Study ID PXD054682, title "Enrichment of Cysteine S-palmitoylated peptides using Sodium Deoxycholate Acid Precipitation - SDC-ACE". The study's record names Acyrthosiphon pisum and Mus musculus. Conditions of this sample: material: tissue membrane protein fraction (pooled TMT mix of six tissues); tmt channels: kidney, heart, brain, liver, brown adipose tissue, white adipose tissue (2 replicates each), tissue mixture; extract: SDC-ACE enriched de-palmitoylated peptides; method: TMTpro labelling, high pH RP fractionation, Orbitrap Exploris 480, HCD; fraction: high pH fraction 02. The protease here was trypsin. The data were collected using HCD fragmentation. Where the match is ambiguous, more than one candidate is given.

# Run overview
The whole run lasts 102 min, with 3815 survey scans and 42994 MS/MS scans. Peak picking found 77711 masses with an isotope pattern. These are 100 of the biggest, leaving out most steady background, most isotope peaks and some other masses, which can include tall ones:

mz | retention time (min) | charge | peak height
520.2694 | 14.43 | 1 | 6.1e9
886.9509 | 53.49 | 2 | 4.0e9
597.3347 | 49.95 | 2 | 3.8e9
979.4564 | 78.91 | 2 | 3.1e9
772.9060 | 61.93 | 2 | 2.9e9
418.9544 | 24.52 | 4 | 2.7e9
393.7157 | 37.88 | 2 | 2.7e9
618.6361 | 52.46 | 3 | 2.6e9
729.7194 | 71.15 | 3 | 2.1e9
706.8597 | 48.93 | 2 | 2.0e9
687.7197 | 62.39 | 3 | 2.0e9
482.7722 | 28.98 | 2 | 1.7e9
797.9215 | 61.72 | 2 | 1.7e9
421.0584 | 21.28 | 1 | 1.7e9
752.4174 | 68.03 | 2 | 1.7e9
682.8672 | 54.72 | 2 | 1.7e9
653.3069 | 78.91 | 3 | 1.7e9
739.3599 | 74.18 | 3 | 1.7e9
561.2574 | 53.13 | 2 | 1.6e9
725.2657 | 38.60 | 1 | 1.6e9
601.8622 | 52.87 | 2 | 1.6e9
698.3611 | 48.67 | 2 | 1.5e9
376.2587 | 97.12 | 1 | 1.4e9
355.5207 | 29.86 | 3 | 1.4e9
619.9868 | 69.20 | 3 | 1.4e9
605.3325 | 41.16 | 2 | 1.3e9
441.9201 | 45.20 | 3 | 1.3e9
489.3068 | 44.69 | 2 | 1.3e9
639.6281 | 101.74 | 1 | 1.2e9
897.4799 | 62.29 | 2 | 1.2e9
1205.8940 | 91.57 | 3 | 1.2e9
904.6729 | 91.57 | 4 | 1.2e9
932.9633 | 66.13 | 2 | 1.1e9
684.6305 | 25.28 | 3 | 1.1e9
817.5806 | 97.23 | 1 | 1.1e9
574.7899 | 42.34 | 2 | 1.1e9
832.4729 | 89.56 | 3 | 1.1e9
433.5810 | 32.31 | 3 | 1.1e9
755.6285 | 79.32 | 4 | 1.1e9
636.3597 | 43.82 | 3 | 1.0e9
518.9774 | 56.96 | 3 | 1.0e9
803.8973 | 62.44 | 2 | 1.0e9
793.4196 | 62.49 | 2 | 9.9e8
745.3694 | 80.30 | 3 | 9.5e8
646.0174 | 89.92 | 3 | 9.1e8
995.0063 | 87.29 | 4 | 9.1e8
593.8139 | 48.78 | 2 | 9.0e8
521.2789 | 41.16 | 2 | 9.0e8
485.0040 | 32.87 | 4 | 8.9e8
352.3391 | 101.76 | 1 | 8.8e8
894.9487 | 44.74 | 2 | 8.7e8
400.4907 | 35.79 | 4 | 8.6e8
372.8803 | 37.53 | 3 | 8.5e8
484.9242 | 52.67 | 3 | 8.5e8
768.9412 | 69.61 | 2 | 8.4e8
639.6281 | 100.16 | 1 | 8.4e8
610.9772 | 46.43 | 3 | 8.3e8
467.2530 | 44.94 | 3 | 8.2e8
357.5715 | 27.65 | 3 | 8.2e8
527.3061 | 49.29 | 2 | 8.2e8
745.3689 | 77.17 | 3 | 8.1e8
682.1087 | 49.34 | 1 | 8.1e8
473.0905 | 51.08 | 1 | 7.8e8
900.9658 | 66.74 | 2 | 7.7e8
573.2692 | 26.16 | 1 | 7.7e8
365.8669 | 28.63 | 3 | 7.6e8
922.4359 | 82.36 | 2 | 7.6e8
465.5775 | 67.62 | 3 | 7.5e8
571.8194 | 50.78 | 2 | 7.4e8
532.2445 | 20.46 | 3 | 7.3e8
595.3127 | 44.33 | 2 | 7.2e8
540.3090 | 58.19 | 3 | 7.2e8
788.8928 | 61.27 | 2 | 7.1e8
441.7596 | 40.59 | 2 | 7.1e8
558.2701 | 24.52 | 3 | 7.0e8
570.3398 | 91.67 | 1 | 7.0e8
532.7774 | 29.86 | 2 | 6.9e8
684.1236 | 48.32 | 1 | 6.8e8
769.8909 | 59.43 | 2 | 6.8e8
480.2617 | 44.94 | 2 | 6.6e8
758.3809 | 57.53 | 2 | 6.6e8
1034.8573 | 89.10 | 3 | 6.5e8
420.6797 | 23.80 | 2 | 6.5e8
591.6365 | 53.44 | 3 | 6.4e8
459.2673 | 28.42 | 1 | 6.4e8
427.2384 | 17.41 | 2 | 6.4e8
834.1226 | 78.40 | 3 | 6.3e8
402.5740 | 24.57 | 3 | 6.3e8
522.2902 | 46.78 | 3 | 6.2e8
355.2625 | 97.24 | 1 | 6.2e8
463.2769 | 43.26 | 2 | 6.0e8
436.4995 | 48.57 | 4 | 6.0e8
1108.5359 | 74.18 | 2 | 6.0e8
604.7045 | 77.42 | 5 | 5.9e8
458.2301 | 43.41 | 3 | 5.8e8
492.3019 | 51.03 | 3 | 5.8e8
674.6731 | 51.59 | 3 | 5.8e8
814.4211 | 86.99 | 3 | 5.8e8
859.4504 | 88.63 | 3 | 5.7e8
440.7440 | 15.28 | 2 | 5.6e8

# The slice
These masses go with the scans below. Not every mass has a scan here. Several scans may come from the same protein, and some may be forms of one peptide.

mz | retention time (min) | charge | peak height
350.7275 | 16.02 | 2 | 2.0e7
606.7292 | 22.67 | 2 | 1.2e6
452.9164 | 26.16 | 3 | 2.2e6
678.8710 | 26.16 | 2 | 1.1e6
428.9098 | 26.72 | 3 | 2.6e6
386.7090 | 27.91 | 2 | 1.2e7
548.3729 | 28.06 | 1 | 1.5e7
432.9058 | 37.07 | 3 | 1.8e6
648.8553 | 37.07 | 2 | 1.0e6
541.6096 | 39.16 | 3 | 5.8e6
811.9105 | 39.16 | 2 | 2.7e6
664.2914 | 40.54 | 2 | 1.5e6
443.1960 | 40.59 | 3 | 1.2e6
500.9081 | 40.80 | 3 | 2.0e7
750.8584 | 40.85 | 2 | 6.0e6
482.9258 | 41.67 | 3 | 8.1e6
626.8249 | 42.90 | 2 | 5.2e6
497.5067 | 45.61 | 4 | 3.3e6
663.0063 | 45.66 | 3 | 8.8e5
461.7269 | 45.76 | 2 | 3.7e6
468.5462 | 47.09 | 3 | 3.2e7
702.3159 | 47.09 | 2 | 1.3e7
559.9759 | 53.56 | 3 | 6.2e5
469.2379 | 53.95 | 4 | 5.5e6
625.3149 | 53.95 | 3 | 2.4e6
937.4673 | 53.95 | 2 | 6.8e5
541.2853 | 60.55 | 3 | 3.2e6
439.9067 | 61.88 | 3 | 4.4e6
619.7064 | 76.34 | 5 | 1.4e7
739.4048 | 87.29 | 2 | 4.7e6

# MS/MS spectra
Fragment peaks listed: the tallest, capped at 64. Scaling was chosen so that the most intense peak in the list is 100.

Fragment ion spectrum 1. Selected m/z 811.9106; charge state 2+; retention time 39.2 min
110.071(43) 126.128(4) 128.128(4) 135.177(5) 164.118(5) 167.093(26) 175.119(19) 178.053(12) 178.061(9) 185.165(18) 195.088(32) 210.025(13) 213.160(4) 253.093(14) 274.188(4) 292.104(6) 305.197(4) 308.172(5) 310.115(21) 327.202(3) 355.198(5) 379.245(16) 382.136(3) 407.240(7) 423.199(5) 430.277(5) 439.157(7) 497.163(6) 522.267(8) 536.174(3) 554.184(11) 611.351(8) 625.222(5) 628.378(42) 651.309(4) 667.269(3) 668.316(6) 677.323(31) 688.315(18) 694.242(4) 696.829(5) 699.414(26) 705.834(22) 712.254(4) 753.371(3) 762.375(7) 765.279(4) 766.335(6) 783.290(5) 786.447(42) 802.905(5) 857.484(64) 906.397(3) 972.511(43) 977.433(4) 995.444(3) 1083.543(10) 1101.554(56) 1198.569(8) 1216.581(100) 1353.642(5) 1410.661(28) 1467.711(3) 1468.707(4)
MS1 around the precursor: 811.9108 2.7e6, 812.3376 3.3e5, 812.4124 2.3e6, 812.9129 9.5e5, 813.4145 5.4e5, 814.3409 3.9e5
Possible sequences:
1) VIGHDEDASAPTGVVR, probability 0.99
Source protein: Immunity-related GTPase family M protein 1 (Irgm1, Q60766)
Fragment ions: immonium H (110.071); int. GH-CO (167.093); y1 (175.119); a2 (185.165); int. GH (195.088); b2 (213.160); int. HD (253.093); y2 (274.188); int. IGH (308.172); int. GHD (310.115); int. PTGV (355.198); a4 (379.245); int. HDE (382.136); b4 (407.240); int. IGHD (423.199); y4 (430.277); int. GHDE (439.157); int. HDED (497.163); b5 (522.267); y6-NH3 (611.351); y6 (628.378); b6 (651.309); y13-H2O^2 (668.316); y13^2 (677.323); y14-H2O^2 (696.829); y7 (699.414); y14^2 (705.834); y15-H2O^2 (753.371); y15^2 (762.375); b7 (766.335); y8 (786.447); prec-H2O^2 (802.905); y9 (857.484); b9-H2O (906.397); y10 (972.511); b10-H2O (977.433); b10 (995.444); y11-H2O (1083.543); y11 (1101.554); y12-H2O (1198.569); y12 (1216.581); y13 (1353.642); y14 (1410.661)

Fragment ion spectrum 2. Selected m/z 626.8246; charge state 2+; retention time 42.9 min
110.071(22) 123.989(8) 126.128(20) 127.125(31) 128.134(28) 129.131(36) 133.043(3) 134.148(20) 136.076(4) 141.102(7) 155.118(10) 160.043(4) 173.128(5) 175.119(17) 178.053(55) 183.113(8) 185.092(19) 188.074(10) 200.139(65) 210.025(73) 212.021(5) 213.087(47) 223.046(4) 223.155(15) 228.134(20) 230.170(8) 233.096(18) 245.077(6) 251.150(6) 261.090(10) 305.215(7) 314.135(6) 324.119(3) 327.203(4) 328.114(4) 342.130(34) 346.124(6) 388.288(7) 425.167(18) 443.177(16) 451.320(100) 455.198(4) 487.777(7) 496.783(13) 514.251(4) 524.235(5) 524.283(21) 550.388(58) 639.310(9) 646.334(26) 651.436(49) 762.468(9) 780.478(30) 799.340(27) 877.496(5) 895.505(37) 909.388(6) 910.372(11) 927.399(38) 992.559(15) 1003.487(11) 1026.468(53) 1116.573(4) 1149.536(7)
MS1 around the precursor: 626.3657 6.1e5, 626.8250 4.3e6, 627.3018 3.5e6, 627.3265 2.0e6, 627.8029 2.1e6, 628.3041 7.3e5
Possible sequences: unidentified

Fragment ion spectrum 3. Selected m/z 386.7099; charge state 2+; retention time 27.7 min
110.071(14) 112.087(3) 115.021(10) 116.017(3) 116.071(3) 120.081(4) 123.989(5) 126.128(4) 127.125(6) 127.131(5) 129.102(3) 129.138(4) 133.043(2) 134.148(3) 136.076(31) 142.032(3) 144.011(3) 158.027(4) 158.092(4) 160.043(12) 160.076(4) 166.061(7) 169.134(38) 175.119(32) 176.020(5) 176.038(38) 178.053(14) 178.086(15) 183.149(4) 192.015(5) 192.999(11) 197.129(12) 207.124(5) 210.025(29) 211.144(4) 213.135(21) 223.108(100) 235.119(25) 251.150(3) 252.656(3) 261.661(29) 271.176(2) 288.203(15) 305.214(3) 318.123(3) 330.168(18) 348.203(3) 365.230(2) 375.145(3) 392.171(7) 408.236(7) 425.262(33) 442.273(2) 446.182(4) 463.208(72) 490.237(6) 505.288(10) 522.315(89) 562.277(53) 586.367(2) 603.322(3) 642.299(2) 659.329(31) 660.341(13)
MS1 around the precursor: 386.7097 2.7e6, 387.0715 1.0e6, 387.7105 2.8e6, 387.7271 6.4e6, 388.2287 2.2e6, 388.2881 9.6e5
Possible sequences:
1) IPVAGC[Carbamidomethyl]R, probability 0.99
Source protein: Translation initiation factor IF-2, mitochondrial (Mtif2, Q91YJ5)
Fragment ions: immonium R-NH3 (112.087); immonium C(cam) (133.043); y1-NH3 (158.092); y1 (175.119); a2 (183.149); b2 (211.144); y2-NH3 (318.123); y6^2 (330.168); y3-NH3 (375.145); y3 (392.171); y4-NH3 (446.182); y4 (463.208); y5 (562.277); y6-NH3 (642.299); y6 (659.329)

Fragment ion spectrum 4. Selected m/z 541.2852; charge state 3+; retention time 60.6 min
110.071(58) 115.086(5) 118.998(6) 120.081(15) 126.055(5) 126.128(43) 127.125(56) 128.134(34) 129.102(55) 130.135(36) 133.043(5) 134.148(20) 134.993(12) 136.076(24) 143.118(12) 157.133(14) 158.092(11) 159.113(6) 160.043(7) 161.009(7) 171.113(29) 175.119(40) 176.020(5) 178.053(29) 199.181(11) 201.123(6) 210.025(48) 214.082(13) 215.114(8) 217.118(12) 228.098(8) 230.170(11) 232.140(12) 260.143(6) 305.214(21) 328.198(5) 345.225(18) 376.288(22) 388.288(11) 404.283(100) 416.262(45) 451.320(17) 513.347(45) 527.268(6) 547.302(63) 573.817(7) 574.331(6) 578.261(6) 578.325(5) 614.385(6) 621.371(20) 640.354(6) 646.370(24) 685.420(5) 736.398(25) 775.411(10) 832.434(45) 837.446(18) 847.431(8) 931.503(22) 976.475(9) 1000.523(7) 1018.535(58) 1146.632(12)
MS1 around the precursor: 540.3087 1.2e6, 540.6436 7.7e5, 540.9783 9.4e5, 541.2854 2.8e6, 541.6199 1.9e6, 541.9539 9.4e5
Possible sequences:
1) IGSSMKSVGEVMAIGR, probability 0.99
Source protein: Carbamoyl-phosphate synthase [ammonia], mitochondrial (Cps1, Q8C196)
Fragment ions: a2 (143.118); y1-NH3 (158.092); b2 (171.113); y1 (175.119); y2-NH3 (215.114); y2 (232.140); y3-NH3 (328.198); y3 (345.225); y4 (416.262); y5 (547.302); y11^2 (573.817); y6 (646.370); y7 (775.411); y8 (832.434); b9 (847.431); y9 (931.503); b10 (976.475); y10-H2O (1000.523); y10 (1018.535); y11 (1146.632)

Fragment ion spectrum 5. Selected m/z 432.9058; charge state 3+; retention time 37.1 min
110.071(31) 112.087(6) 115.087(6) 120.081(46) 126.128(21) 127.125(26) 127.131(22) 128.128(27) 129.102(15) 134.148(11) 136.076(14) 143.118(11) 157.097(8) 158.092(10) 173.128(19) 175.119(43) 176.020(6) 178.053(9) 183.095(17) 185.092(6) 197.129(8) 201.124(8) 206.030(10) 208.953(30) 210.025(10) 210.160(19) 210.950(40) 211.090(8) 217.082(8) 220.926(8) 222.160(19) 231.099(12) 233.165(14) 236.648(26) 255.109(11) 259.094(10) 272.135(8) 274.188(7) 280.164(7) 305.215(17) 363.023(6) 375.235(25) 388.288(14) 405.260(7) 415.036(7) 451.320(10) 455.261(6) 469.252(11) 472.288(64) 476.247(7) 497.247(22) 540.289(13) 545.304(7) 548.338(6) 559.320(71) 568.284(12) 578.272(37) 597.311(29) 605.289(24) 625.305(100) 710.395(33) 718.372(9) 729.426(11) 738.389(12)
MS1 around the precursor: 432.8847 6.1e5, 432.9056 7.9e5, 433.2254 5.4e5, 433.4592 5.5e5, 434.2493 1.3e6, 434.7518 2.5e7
Possible sequences:
1) DRPGAAGISPTVR, probability 0.99
Source protein: Ral guanine nucleotide dissociation stimulator-like 3 (Rgl3, Q3UYI5)
Fragment ions: immonium R-NH3 (112.087); y1-NH3 (158.092); y1 (175.119); y4^2 (236.648); b2-NH3 (255.109); b2 (272.135); y2 (274.188); y5^2 (280.164); y3 (375.235); y4-NH3 (455.261); a5 (469.252); y4 (472.288); b5 (497.247); a6 (540.289); y5 (559.320); b6 (568.284); a7 (597.311); b7 (625.305); a8 (710.395); y7 (729.426); b8 (738.389)

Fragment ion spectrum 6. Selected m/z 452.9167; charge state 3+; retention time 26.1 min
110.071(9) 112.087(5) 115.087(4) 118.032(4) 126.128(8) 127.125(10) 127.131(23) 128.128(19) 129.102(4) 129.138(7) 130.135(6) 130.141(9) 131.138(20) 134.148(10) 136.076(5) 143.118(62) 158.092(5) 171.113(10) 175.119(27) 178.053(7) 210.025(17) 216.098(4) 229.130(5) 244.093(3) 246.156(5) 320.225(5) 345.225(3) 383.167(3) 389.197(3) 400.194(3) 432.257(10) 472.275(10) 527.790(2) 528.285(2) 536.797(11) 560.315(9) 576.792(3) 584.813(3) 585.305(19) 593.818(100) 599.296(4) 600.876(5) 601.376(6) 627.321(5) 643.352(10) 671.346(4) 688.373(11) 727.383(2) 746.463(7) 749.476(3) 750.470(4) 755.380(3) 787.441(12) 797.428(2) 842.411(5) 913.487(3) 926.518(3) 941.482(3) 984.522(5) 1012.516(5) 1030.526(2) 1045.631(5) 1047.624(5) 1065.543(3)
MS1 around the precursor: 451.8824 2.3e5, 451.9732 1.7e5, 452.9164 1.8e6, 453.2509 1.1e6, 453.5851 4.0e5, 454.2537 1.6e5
Possible sequences:
1) AVNERVQQSVAR, probability 0.99
Source protein: Pyridoxal phosphate homeostasis protein (Plpbp, Q9Z2Y8)
Fragment ions: immonium R-NH3 (112.087); a2 (143.118); y1-NH3 (158.092); b2 (171.113); y1 (175.119); int. QS (216.098); y2-NH3 (229.130); int. NE (244.093); y2 (246.156); y3 (345.225); int. NER (400.194); y4 (432.257); y8^2 (472.275); y9-H2O^2 (527.790); y9-NH3^2 (528.285); y9^2 (536.797); y5 (560.315); y10-H2O^2 (584.813); y10-NH3^2 (585.305); y10^2 (593.818); y11^2 (643.352); y6-NH3 (671.346); y6 (688.373); y7 (787.441); b7 (797.428); y8-NH3 (926.518); a9 (984.522); b9 (1012.516)

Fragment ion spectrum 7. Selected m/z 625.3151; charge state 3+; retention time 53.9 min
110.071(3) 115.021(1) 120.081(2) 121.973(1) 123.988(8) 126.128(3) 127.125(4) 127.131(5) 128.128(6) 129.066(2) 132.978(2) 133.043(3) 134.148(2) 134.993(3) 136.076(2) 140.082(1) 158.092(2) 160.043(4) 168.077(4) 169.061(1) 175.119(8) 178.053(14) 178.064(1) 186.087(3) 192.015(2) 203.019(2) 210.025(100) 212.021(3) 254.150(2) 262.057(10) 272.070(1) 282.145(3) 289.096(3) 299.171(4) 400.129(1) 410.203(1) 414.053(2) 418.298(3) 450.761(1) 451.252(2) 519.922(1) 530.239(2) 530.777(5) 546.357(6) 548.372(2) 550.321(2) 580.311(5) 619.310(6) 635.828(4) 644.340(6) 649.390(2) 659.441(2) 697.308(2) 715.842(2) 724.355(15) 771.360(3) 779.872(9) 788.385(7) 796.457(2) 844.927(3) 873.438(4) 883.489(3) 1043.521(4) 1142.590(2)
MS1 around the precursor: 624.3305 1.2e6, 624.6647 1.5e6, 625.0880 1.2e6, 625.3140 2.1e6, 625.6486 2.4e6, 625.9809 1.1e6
Possible sequences:
1) QGLQC[Carbamidomethyl]QVC[Carbamidomethyl]SFVVHRR, probability 0.99
Source protein: Protein kinase C gamma type (Prkcg, P63318)
Fragment ions: immonium H (110.071); immonium F (120.081); immonium C(cam) (133.043); a2 (158.092); b2-H2O (168.077); b2-NH3 (169.061); y1 (175.119); b2 (186.087); b3-NH3 (282.145); b3 (299.171); b4-NH3 (410.203); y7^2 (450.761); y3-NH3 (451.252); int. LQC[Carbamidomethyl]Q (530.239); y8^2 (530.777); y4-NH3 (550.321); y9^2 (580.311); prec-H2O^3 (619.310); y10-NH3^2 (635.828); y10^2 (644.340); y5-NH3 (649.390); b6-H2O (697.308); y11-NH3^2 (715.842); y11^2 (724.355); y12-NH3^2 (779.872); y12^2 (788.385); y6-NH3 (796.457); y13^2 (844.927); y14^2 (873.438); y7-NH3 (883.489); y8-NH3 (1043.521); y9-NH3 (1142.590)

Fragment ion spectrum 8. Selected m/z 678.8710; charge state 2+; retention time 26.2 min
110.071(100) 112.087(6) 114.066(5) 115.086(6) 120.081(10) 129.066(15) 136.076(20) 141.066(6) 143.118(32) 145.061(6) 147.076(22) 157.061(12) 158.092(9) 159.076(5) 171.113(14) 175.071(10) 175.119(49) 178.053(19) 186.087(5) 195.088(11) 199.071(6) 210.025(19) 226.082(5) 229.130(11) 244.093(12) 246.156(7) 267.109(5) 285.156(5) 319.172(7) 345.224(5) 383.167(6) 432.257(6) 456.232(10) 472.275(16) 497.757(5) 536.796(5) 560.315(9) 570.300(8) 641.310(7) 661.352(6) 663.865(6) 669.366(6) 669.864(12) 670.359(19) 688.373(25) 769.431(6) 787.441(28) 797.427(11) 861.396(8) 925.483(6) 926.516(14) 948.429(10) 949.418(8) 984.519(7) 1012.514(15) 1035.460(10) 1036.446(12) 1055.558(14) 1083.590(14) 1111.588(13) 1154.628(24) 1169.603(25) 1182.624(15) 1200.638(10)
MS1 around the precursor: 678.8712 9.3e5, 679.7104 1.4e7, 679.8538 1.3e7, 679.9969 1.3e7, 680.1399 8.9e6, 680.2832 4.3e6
Same neutral mass as scan 6, at another charge and at about the same time. Shared peaks include scan 6's y2, y3, y4, y5, y6, y7, y8^2 and y9^2.
Possible sequences:
1) AVNERVQQSVAR, probability 0.99
Source protein: Pyridoxal phosphate homeostasis protein (Plpbp, Q9Z2Y8)
Fragment ions: immonium R-NH3 (112.087); a2 (143.118); y1-NH3 (158.092); b2 (171.113); y1 (175.119); int. NE-H2O (226.082); y2-NH3 (229.130); int. NE (244.093); y2 (246.156); b3 (285.156); y3 (345.224); y4 (432.257); y8^2 (472.275); b9-H2O^2 (497.757); y9^2 (536.796); y5 (560.315); b5 (570.300); b6 (669.366); prec-H2O^2 (669.864); prec-NH3^2 (670.359); y6 (688.373); y7-H2O (769.431); y7 (787.441); b7 (797.427); b8 (925.483); y8-NH3 (926.516); a9 (984.519); b9 (1012.514); y9-NH3 (1055.558); a10 (1083.590); b10 (1111.588); a11 (1154.628); y10-NH3 (1169.603); b11 (1182.624)

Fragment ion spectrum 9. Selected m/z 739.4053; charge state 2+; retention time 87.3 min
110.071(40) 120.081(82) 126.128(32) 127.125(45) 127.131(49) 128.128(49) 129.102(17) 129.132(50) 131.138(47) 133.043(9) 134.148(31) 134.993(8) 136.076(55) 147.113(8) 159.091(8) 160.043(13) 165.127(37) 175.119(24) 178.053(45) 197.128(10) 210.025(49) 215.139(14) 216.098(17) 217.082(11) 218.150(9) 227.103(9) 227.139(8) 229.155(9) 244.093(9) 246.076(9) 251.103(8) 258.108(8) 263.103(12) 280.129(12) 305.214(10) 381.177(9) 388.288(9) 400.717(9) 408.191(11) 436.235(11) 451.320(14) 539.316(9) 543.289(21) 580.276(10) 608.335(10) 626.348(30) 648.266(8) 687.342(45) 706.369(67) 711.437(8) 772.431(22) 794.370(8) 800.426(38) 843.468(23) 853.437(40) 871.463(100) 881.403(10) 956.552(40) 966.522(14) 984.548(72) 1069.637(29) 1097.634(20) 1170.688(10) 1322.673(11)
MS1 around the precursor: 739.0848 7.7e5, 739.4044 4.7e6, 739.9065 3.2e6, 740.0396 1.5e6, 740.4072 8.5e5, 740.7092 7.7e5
Possible sequences:
1) RTAVDSGIALLTNF, probability 0.99
Source protein: Carbamoyl-phosphate synthase [ammonia], mitochondrial (Cps1, Q8C196)
Fragment ions: immonium F (120.081); y2-NH3 (263.103); y2 (280.129); y3 (381.177); b8^2 (400.717); b9^2 (436.235); b5 (543.289); b7 (687.342); a8 (772.431); b8 (800.426); a9 (843.468); b9 (871.463); a10 (956.552); b10 (984.548); a11 (1069.637); b11 (1097.634)

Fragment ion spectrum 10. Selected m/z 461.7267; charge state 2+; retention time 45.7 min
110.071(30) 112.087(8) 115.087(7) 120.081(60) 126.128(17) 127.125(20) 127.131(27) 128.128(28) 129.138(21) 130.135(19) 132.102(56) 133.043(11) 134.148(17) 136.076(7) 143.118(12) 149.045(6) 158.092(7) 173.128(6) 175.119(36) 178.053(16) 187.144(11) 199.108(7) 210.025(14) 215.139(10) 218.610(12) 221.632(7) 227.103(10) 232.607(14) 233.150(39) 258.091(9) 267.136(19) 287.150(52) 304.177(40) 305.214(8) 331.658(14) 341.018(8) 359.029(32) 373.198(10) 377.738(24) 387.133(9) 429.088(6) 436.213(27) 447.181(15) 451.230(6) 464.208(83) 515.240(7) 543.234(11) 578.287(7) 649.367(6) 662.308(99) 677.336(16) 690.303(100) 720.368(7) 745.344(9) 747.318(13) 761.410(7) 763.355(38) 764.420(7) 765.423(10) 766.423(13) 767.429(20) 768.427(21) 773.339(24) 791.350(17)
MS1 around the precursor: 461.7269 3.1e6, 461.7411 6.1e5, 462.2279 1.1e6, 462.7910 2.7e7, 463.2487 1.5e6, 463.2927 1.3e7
Possible sequences:
1) FRC[Carbamidomethyl]PETL, probability 0.85
2) something unlisted, probability 0.15
Source protein: Actin, alpha skeletal muscle (Acta1, P68134) (or a close relative)
Fragment ions: immonium R-NH3 (112.087); immonium F (120.081); y1 (132.102); immonium C(cam) (133.043); y2-H2O (215.139); y2 (233.150); b2-NH3 (287.150); b2 (304.177); int. C[Carbamidomethyl]PE (387.133); a3 (436.213); b3-NH3 (447.181); b3 (464.208); int. RC[Carbamidomethyl]PE (543.234); a5 (662.308); b5 (690.303); a6 (763.355); b6-H2O (773.339); b6 (791.350)

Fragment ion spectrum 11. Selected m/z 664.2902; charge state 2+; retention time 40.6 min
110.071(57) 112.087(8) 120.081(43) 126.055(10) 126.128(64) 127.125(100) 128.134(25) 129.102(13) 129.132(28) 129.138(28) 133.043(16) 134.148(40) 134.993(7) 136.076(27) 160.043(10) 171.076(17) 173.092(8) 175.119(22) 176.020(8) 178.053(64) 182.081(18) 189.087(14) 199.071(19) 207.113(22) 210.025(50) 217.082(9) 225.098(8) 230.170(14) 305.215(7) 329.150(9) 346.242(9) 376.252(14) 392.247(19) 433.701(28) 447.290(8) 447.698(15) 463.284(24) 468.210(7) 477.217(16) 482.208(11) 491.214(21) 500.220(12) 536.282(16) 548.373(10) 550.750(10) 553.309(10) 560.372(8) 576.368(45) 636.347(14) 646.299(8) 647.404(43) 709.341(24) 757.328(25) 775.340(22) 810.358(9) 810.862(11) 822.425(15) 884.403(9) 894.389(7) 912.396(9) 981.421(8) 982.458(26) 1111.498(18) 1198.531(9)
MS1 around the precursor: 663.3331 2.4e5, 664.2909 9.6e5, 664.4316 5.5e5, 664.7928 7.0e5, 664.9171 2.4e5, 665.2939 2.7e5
Possible sequences:
1) ESEC[Carbamidomethyl]IRHSFY, probability 0.99
Source protein: Integrin alpha-1 (Itga1, Q3V3R4)
Fragment ions: immonium H (110.071); immonium R-NH3 (112.087); immonium F (120.081); immonium C(cam) (133.043); immonium Y (136.076); y1 (182.081); a2 (189.087); b2-H2O (199.071); b2 (217.082); y2 (329.150); b7-H2O^2 (447.698); b8-H2O^2 (491.214); b8^2 (500.220); y5 (709.341); b6-H2O (757.328); b6 (775.340); y6 (822.425); a7 (884.403); b7-H2O (894.389); b7 (912.396); b8-H2O (981.421); y7 (982.458); y8 (1111.498); y9 (1198.531)

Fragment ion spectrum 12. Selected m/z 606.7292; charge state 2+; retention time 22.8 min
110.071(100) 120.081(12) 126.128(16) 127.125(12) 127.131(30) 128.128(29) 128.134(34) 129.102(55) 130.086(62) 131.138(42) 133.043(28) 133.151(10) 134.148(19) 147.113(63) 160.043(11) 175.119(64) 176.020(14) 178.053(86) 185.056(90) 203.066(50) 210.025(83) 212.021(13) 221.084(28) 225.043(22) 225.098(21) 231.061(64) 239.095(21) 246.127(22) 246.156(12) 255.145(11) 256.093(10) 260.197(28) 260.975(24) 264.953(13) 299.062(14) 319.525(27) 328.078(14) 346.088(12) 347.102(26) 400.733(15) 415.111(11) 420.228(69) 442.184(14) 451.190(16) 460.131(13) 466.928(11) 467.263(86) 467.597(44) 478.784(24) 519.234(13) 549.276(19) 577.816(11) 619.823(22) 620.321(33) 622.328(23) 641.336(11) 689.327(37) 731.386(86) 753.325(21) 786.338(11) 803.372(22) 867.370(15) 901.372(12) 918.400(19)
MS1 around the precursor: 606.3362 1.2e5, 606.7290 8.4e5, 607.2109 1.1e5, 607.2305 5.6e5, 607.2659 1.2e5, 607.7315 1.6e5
Possible sequences:
1) DDDNM[Oxidation]GEC[Carbamidomethyl]LK, probability 0.99
Source protein: Immunity-related GTPase family M protein 1 (Irgm1, Q60766)
Fragment ions: y1-H2O (129.102); y1-NH3 (130.086); immonium C(cam) (133.043); y1 (147.113); a2 (203.066); b2 (231.061); y2 (260.197); b3-H2O (328.078); b3 (346.088); int. GEC[Carbamidomethyl] (347.102); y3 (420.228); b4 (460.131); y4 (549.276); y6-CH4SO (689.327); y6 (753.325); y7-CH4SO (803.372); y7 (867.370); y8-CH4SO (918.400)

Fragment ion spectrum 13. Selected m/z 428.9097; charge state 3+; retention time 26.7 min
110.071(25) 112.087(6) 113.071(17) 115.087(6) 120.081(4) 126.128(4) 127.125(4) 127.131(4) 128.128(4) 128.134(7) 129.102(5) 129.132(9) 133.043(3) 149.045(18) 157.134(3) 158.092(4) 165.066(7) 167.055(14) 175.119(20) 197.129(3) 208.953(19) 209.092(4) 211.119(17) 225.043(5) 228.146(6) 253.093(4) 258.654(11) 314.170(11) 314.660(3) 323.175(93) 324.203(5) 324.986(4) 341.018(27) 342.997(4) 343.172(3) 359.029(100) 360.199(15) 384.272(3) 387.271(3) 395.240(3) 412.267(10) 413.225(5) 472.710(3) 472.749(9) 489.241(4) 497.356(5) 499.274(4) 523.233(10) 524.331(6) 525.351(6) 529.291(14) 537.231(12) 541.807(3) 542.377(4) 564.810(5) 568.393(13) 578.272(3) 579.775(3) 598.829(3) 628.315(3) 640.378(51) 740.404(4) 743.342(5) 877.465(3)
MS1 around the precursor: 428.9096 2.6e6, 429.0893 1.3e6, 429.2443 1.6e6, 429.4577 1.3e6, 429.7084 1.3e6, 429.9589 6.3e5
Possible sequences:
1) ARIALDERGQR, probability 0.99
Source protein: Syntaxin-binding protein 5-like (Stxbp5l, Q5DQR4)
Fragment ions: immonium R-NH3 (112.087); y1-NH3 (158.092); y1 (175.119); b2-NH3 (211.119); b2 (228.146); y4^2 (258.654); y5-H2O^2 (314.170); y5-NH3^2 (314.660); y5^2 (323.175); b3-NH3 (324.203); y3-NH3 (343.172); y3 (360.199); a4 (384.272); b4-NH3 (395.240); b4 (412.267); y8^2 (472.749); a5 (497.356); y4-NH3 (499.274); b5 (525.351); y9^2 (529.291); y10-NH3^2 (598.829); y5-NH3 (628.315); b6 (640.378); y6-NH3 (743.342)

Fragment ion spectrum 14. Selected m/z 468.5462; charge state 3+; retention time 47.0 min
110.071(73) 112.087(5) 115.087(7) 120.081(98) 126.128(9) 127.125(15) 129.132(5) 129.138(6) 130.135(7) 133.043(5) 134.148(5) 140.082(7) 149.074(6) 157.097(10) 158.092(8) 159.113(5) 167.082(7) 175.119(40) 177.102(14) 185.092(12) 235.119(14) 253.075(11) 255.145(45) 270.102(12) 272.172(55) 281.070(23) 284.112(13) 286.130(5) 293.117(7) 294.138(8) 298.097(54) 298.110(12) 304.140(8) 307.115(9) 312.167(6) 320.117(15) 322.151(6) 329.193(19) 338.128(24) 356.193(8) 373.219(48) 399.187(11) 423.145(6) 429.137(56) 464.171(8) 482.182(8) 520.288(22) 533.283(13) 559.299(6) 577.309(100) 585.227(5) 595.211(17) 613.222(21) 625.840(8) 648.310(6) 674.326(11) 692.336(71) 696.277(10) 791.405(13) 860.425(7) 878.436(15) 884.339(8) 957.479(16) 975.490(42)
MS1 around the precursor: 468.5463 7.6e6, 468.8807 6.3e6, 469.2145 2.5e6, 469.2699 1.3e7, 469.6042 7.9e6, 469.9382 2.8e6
Possible sequences:
1) MC[Carbamidomethyl]HPSVDGFTPR, probability 0.99
Source protein: Carbamoyl-phosphate synthase [ammonia], mitochondrial (Cps1, Q8C196)
Fragment ions: immonium H (110.071); immonium R-NH3 (112.087); immonium F (120.081); immonium C(cam) (133.043); int. PS-CO (157.097); y1-NH3 (158.092); int. PS-H2O (167.082); y1 (175.119); int. PS (185.092); int. HP (235.119); y2-NH3 (255.145); int. C[Carbamidomethyl]H-CO (270.102); y2 (272.172); int. C[Carbamidomethyl]H (298.097); b5-H2O^2 (298.110); int. HPS-H2O (304.140); b5^2 (307.115); int. HPS (322.151); y3-NH3 (356.193); y3 (373.219); int. PSVD (399.187); b3 (429.137); int. C[Carbamidomethyl]HPS (482.182); y4 (520.288); y5-H2O (559.299); y5 (577.309); a5 (585.227); b5-H2O (595.211); b5 (613.222); y6-H2O (674.326); y6 (692.336); y7 (791.405); y8-H2O (860.425); y8 (878.436); b8 (884.339); y9-H2O (957.479); y9 (975.490)

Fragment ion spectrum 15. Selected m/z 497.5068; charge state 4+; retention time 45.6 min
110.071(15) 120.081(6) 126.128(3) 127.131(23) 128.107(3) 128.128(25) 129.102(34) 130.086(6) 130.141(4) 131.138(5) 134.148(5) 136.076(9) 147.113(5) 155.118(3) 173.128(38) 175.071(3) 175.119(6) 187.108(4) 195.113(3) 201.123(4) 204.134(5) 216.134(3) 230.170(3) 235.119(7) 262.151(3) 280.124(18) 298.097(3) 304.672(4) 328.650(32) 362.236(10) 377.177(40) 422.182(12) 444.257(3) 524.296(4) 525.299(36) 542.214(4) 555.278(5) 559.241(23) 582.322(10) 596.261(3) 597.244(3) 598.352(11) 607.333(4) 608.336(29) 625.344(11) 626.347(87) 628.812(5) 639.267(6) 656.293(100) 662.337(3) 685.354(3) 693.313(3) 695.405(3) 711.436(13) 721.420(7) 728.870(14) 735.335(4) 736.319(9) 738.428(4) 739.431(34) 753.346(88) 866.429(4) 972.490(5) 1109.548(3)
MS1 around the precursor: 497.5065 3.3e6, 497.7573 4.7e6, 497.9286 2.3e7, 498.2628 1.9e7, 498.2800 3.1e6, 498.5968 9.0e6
Possible sequences:
1) TVDSKSLFHYRQYSAGK, probability 0.90
Source protein: Carbamoyl-phosphate synthase [ammonia], mitochondrial (Cps1, Q8C196)
Fragment ions: immonium H (110.071); immonium F (120.081); y1-H2O (129.102); y1-NH3 (130.086); immonium Y (136.076); y1 (147.113); a2 (173.128); y2-NH3 (187.108); b2 (201.123); y2 (204.134); y9^2 (555.278); y10^2 (628.812); y11^2 (685.354); y12^2 (728.870); y8 (972.490); y9 (1109.548)

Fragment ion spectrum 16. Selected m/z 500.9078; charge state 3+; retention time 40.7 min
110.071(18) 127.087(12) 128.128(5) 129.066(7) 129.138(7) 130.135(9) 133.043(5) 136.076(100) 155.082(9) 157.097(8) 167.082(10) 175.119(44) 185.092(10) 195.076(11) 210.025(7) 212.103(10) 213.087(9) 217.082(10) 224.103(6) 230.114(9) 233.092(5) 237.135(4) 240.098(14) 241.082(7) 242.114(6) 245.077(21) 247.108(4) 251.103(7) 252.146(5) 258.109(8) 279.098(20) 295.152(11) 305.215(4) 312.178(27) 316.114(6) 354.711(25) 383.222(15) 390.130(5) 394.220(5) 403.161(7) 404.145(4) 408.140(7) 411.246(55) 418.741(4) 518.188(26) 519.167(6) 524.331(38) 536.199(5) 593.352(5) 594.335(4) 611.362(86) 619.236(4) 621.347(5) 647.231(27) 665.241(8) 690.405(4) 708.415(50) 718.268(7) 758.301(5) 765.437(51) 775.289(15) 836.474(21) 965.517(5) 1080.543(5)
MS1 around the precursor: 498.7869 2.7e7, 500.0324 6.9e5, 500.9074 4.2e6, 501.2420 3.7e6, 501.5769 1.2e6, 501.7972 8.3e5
Possible sequences:
1) QEYDEAGPSIVHR, probability 0.99
Source protein: Actin, alpha skeletal muscle (Acta1, P68134) (or a close relative)
Fragment ions: immonium H (110.071); int. GP-CO (127.087); int. AG (129.066); immonium Y (136.076); int. GP (155.082); int. PS-CO (157.097); int. PS-H2O (167.082); y1 (175.119); int. PS (185.092); int. DE-CO (217.082); int. GPS-H2O (224.103); a2 (230.114); int. VH (237.135); b2-H2O (240.098); b2-NH3 (241.082); int. GPS (242.114); int. DE (245.077); int. YD-CO (251.103); b2 (258.109); int. YD (279.098); y2-NH3 (295.152); y2 (312.178); int. DEA (316.114); y6^2 (354.711); y7^2 (383.222); int. EYD-H2O (390.130); y3-NH3 (394.220); b3-H2O (403.161); b3-NH3 (404.145); int. EYD (408.140); y3 (411.246); y8^2 (418.741); b4-H2O (518.188); b4-NH3 (519.167); y4 (524.331); b4 (536.199); y5-H2O (593.352); y5-NH3 (594.335); y5 (611.362); b5-H2O (647.231); b5 (665.241); y6-H2O (690.405); y6 (708.415); b6-H2O (718.268); y7 (765.437); b7-H2O (775.289); y8 (836.474); y9 (965.517); y10 (1080.543)

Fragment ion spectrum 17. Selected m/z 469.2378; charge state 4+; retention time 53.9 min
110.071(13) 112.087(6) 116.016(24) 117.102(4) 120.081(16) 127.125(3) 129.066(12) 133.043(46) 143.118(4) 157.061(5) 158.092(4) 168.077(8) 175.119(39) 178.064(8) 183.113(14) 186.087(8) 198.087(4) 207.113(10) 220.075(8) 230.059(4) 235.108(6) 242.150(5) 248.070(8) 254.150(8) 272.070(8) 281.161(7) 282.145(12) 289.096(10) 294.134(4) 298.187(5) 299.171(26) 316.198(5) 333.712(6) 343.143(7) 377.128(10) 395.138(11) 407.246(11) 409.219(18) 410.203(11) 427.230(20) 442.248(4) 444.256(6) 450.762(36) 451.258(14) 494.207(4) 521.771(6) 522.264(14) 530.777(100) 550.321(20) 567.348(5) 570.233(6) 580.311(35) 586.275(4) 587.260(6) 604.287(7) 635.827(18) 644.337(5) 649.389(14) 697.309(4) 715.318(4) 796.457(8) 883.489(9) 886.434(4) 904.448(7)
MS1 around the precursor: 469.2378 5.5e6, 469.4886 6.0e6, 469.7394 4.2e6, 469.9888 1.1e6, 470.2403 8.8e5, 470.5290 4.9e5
The same neutral mass as scan 7, at another charge and at about the same time. Shared peaks include that scan's b2, b3, y1, y7^2, y8^2, y9^2 and y10^2.
Possible sequences:
1) QGLQC[Carbamidomethyl]QVC[Carbamidomethyl]SFVVHRR, probability 0.99
Source protein: Protein kinase C gamma type (Prkcg, P63318)
Fragment ions: immonium H (110.071); immonium R-NH3 (112.087); immonium F (120.081); immonium C(cam) (133.043); a2 (158.092); b2-H2O (168.077); y1 (175.119); b2 (186.087); int. SF-CO (207.113); int. C[Carbamidomethyl]S-CO (220.075); int. C[Carbamidomethyl]S-H2O (230.059); int. SF (235.108); int. LQ (242.150); int. C[Carbamidomethyl]S (248.070); b3-H2O (281.161); b3-NH3 (282.145); int. QC[Carbamidomethyl] (289.096); b3 (299.171); y5^2 (333.712); int. C[Carbamidomethyl]SF-H2O (377.128); int. C[Carbamidomethyl]SF (395.138); y6^2 (407.246); b4-H2O (409.219); b4-NH3 (410.203); b4 (427.230); y7-NH3^2 (442.248); y7^2 (450.762); int. VC[Carbamidomethyl]SF (494.207); y8-H2O^2 (521.771); y8-NH3^2 (522.264); y8^2 (530.777); y4-NH3 (550.321); y4 (567.348); b5-NH3 (570.233); y9^2 (580.311); b5 (587.260); y10-NH3^2 (635.827); y10^2 (644.337); y5-NH3 (649.389); b6-H2O (697.309); b6 (715.318); y6-NH3 (796.457); y7-NH3 (883.489)

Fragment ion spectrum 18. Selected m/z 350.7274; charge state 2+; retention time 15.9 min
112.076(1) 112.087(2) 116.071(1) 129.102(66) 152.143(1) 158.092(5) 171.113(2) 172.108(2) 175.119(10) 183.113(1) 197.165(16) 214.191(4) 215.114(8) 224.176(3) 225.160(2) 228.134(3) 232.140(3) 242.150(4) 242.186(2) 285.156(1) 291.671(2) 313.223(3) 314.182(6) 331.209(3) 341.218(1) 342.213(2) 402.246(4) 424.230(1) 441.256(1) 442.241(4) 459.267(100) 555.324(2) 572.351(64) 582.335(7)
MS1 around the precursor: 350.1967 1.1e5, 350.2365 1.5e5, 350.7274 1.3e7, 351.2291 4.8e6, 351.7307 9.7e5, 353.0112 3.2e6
Possible sequences:
1) KIGAVGR, probability 0.99
Source protein: Long-chain fatty acid transport protein 2 (Slc27a2, O35488)
Fragment ions: immonium R-NH3 (112.087); y1-NH3 (158.092); int. IG (171.113); y1 (175.119); a2 (214.191); y2-NH3 (215.114); b2-H2O (224.176); b2-NH3 (225.160); int. GAV (228.134); y2 (232.140); int. IGA (242.150); b2 (242.186); int. GAVG (285.156); y3-NH3 (314.182); y3 (331.209); int. IGAV (341.218); prec-NH3^2 (342.213); y4 (402.246); y5-NH3 (442.241); y5 (459.267); y6-NH3 (555.324); y6 (572.351)

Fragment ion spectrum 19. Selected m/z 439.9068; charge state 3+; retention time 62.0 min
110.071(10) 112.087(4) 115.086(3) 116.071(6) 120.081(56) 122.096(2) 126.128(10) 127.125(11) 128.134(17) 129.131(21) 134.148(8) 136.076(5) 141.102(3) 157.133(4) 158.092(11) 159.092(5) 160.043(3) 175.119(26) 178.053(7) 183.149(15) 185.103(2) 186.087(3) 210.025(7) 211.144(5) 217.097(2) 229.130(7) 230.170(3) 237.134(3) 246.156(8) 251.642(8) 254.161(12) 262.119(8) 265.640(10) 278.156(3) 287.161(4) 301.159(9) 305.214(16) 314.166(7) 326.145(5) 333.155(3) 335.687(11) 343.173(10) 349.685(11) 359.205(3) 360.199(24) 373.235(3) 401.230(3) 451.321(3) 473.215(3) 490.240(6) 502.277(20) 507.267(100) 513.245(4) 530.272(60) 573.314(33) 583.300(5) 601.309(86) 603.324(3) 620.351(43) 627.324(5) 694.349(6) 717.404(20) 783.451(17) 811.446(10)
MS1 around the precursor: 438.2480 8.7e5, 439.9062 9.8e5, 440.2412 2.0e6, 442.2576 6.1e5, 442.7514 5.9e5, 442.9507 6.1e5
Possible sequences:
1) PRFEAPLFNAR, probability 0.99
Source protein: NADH-ubiquinone oxidoreductase 75 kDa subunit, mitochondrial (Ndufs1, Q91VD9)
Fragment ions: immonium R-NH3 (112.087); immonium F (120.081); y1-NH3 (158.092); y1 (175.119); int. PL-CO (183.149); int. NA (186.087); int. PL (211.144); y2-NH3 (229.130); b2-NH3 (237.134); y2 (246.156); b2 (254.161); int. FN (262.119); b4^2 (265.640); b5^2 (301.159); int. FNA (333.155); y3-NH3 (343.173); b6^2 (349.685); y6^2 (359.205); y3 (360.199); a3 (373.235); b3 (401.230); y4-NH3 (490.240); a4 (502.277); y4 (507.267); b4-NH3 (513.245); b4 (530.272); a5 (573.314); b5-H2O (583.300); b5 (601.309); y5-NH3 (603.324); y5 (620.351); y6 (717.404); a7 (783.451); b7 (811.446)

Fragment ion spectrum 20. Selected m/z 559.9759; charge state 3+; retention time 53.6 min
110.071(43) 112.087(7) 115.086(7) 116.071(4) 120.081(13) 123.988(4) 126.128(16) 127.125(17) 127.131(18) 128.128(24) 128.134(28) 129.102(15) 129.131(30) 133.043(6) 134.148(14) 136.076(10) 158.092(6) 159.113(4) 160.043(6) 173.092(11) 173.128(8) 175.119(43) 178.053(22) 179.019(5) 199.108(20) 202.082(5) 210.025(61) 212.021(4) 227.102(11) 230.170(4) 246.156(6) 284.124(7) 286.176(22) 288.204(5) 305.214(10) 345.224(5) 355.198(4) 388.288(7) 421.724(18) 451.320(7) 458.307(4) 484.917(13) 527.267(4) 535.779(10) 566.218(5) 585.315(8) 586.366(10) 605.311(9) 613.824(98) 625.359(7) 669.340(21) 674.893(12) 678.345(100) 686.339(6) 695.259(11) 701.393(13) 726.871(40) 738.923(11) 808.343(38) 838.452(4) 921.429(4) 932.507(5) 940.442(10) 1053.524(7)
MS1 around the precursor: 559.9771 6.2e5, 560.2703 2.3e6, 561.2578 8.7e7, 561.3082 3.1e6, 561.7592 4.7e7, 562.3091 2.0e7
Possible sequences:
1) SNQVARALHDQLGLR, probability 0.99
Source protein: Long-chain fatty acid transport protein 2 (Slc27a2, O35488)
Fragment ions: immonium H (110.071); immonium R-NH3 (112.087); y1-NH3 (158.092); y1 (175.119); b2 (202.082); y2 (288.204); y3 (345.224); y4 (458.307); y5 (586.366); y11^2 (625.359); y12^2 (674.893); y6 (701.393); y13^2 (738.923); y7 (838.452)

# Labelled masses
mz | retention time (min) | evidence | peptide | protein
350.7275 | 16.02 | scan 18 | KIGAVGR | Slc27a2
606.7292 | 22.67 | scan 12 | DDDNM[Oxidation]GEC[Carbamidomethyl]LK | Irgm1
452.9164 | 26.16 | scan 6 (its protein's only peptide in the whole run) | AVNERVQQSVAR | Plpbp (rests on one peptide)
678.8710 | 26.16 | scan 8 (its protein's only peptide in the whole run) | AVNERVQQSVAR | Plpbp (rests on one peptide)
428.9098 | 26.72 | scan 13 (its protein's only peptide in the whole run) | ARIALDERGQR | Stxbp5l (rests on one peptide)
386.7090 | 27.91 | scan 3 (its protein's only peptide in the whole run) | IPVAGC[Carbamidomethyl]R | Mtif2 (rests on one peptide)
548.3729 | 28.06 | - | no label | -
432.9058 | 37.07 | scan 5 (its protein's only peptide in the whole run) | DRPGAAGISPTVR | Rgl3 (rests on one peptide)
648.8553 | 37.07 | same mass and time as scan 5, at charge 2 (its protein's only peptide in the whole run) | DRPGAAGISPTVR | Rgl3 (rests on one peptide)
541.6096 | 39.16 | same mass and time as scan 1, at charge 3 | VIGHDEDASAPTGVVR | Irgm1
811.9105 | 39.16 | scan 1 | VIGHDEDASAPTGVVR | Irgm1
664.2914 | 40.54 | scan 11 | ESEC[Carbamidomethyl]IRHSFY | Itga1
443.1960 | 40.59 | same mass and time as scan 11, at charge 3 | ESEC[Carbamidomethyl]IRHSFY | Itga1
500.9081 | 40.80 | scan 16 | QEYDEAGPSIVHR | Acta1 (or a close relative)
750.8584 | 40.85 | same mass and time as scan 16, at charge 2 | QEYDEAGPSIVHR | Acta1 (or a close relative)
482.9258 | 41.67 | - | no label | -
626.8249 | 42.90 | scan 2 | no label | -
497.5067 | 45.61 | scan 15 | TVDSKSLFHYRQYSAGK | Cps1
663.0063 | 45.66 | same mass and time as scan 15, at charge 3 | TVDSKSLFHYRQYSAGK | Cps1
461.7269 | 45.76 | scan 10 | FRC[Carbamidomethyl]PETL | Acta1 (or a close relative)
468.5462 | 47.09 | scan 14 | MC[Carbamidomethyl]HPSVDGFTPR | Cps1
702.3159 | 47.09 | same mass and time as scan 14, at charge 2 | MC[Carbamidomethyl]HPSVDGFTPR | Cps1
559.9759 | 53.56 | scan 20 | SNQVARALHDQLGLR | Slc27a2
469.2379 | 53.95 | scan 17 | QGLQC[Carbamidomethyl]QVC[Carbamidomethyl]SFVVHRR | Prkcg
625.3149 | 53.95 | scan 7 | QGLQC[Carbamidomethyl]QVC[Carbamidomethyl]SFVVHRR | Prkcg
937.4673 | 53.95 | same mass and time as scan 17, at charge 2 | QGLQC[Carbamidomethyl]QVC[Carbamidomethyl]SFVVHRR | Prkcg
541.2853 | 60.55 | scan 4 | IGSSMKSVGEVMAIGR | Cps1
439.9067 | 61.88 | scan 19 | PRFEAPLFNAR | Ndufs1
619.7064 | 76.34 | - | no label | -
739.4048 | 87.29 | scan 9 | RTAVDSGIALLTNF | Cps1

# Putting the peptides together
- Scans 1 and 12: 2 peptides of Immunity-related GTPase family M protein 1 (Irgm1, Q60766). These scans cover residues 98-113 and 296-305 of its 409 residues.
- Scans 4, 9, 14 and 15: 4 peptides of Carbamoyl-phosphate synthase [ammonia], mitochondrial (Cps1, Q8C196). These scans cover residues 788-803, 815-826, 1454-1467 and 1482-1498 of its 1500 residues.
- Scans 10 and 16: 2 peptides of Actin, alpha skeletal muscle (Acta1, P68134). These scans cover residues 257-263 and 362-374 of its 377 residues. Each could also come from a close relative.
- Scans 18 and 20: 2 peptides of Long-chain fatty acid transport protein 2 (Slc27a2, O35488). These scans cover residues 88-102 and 377-383 of its 620 residues.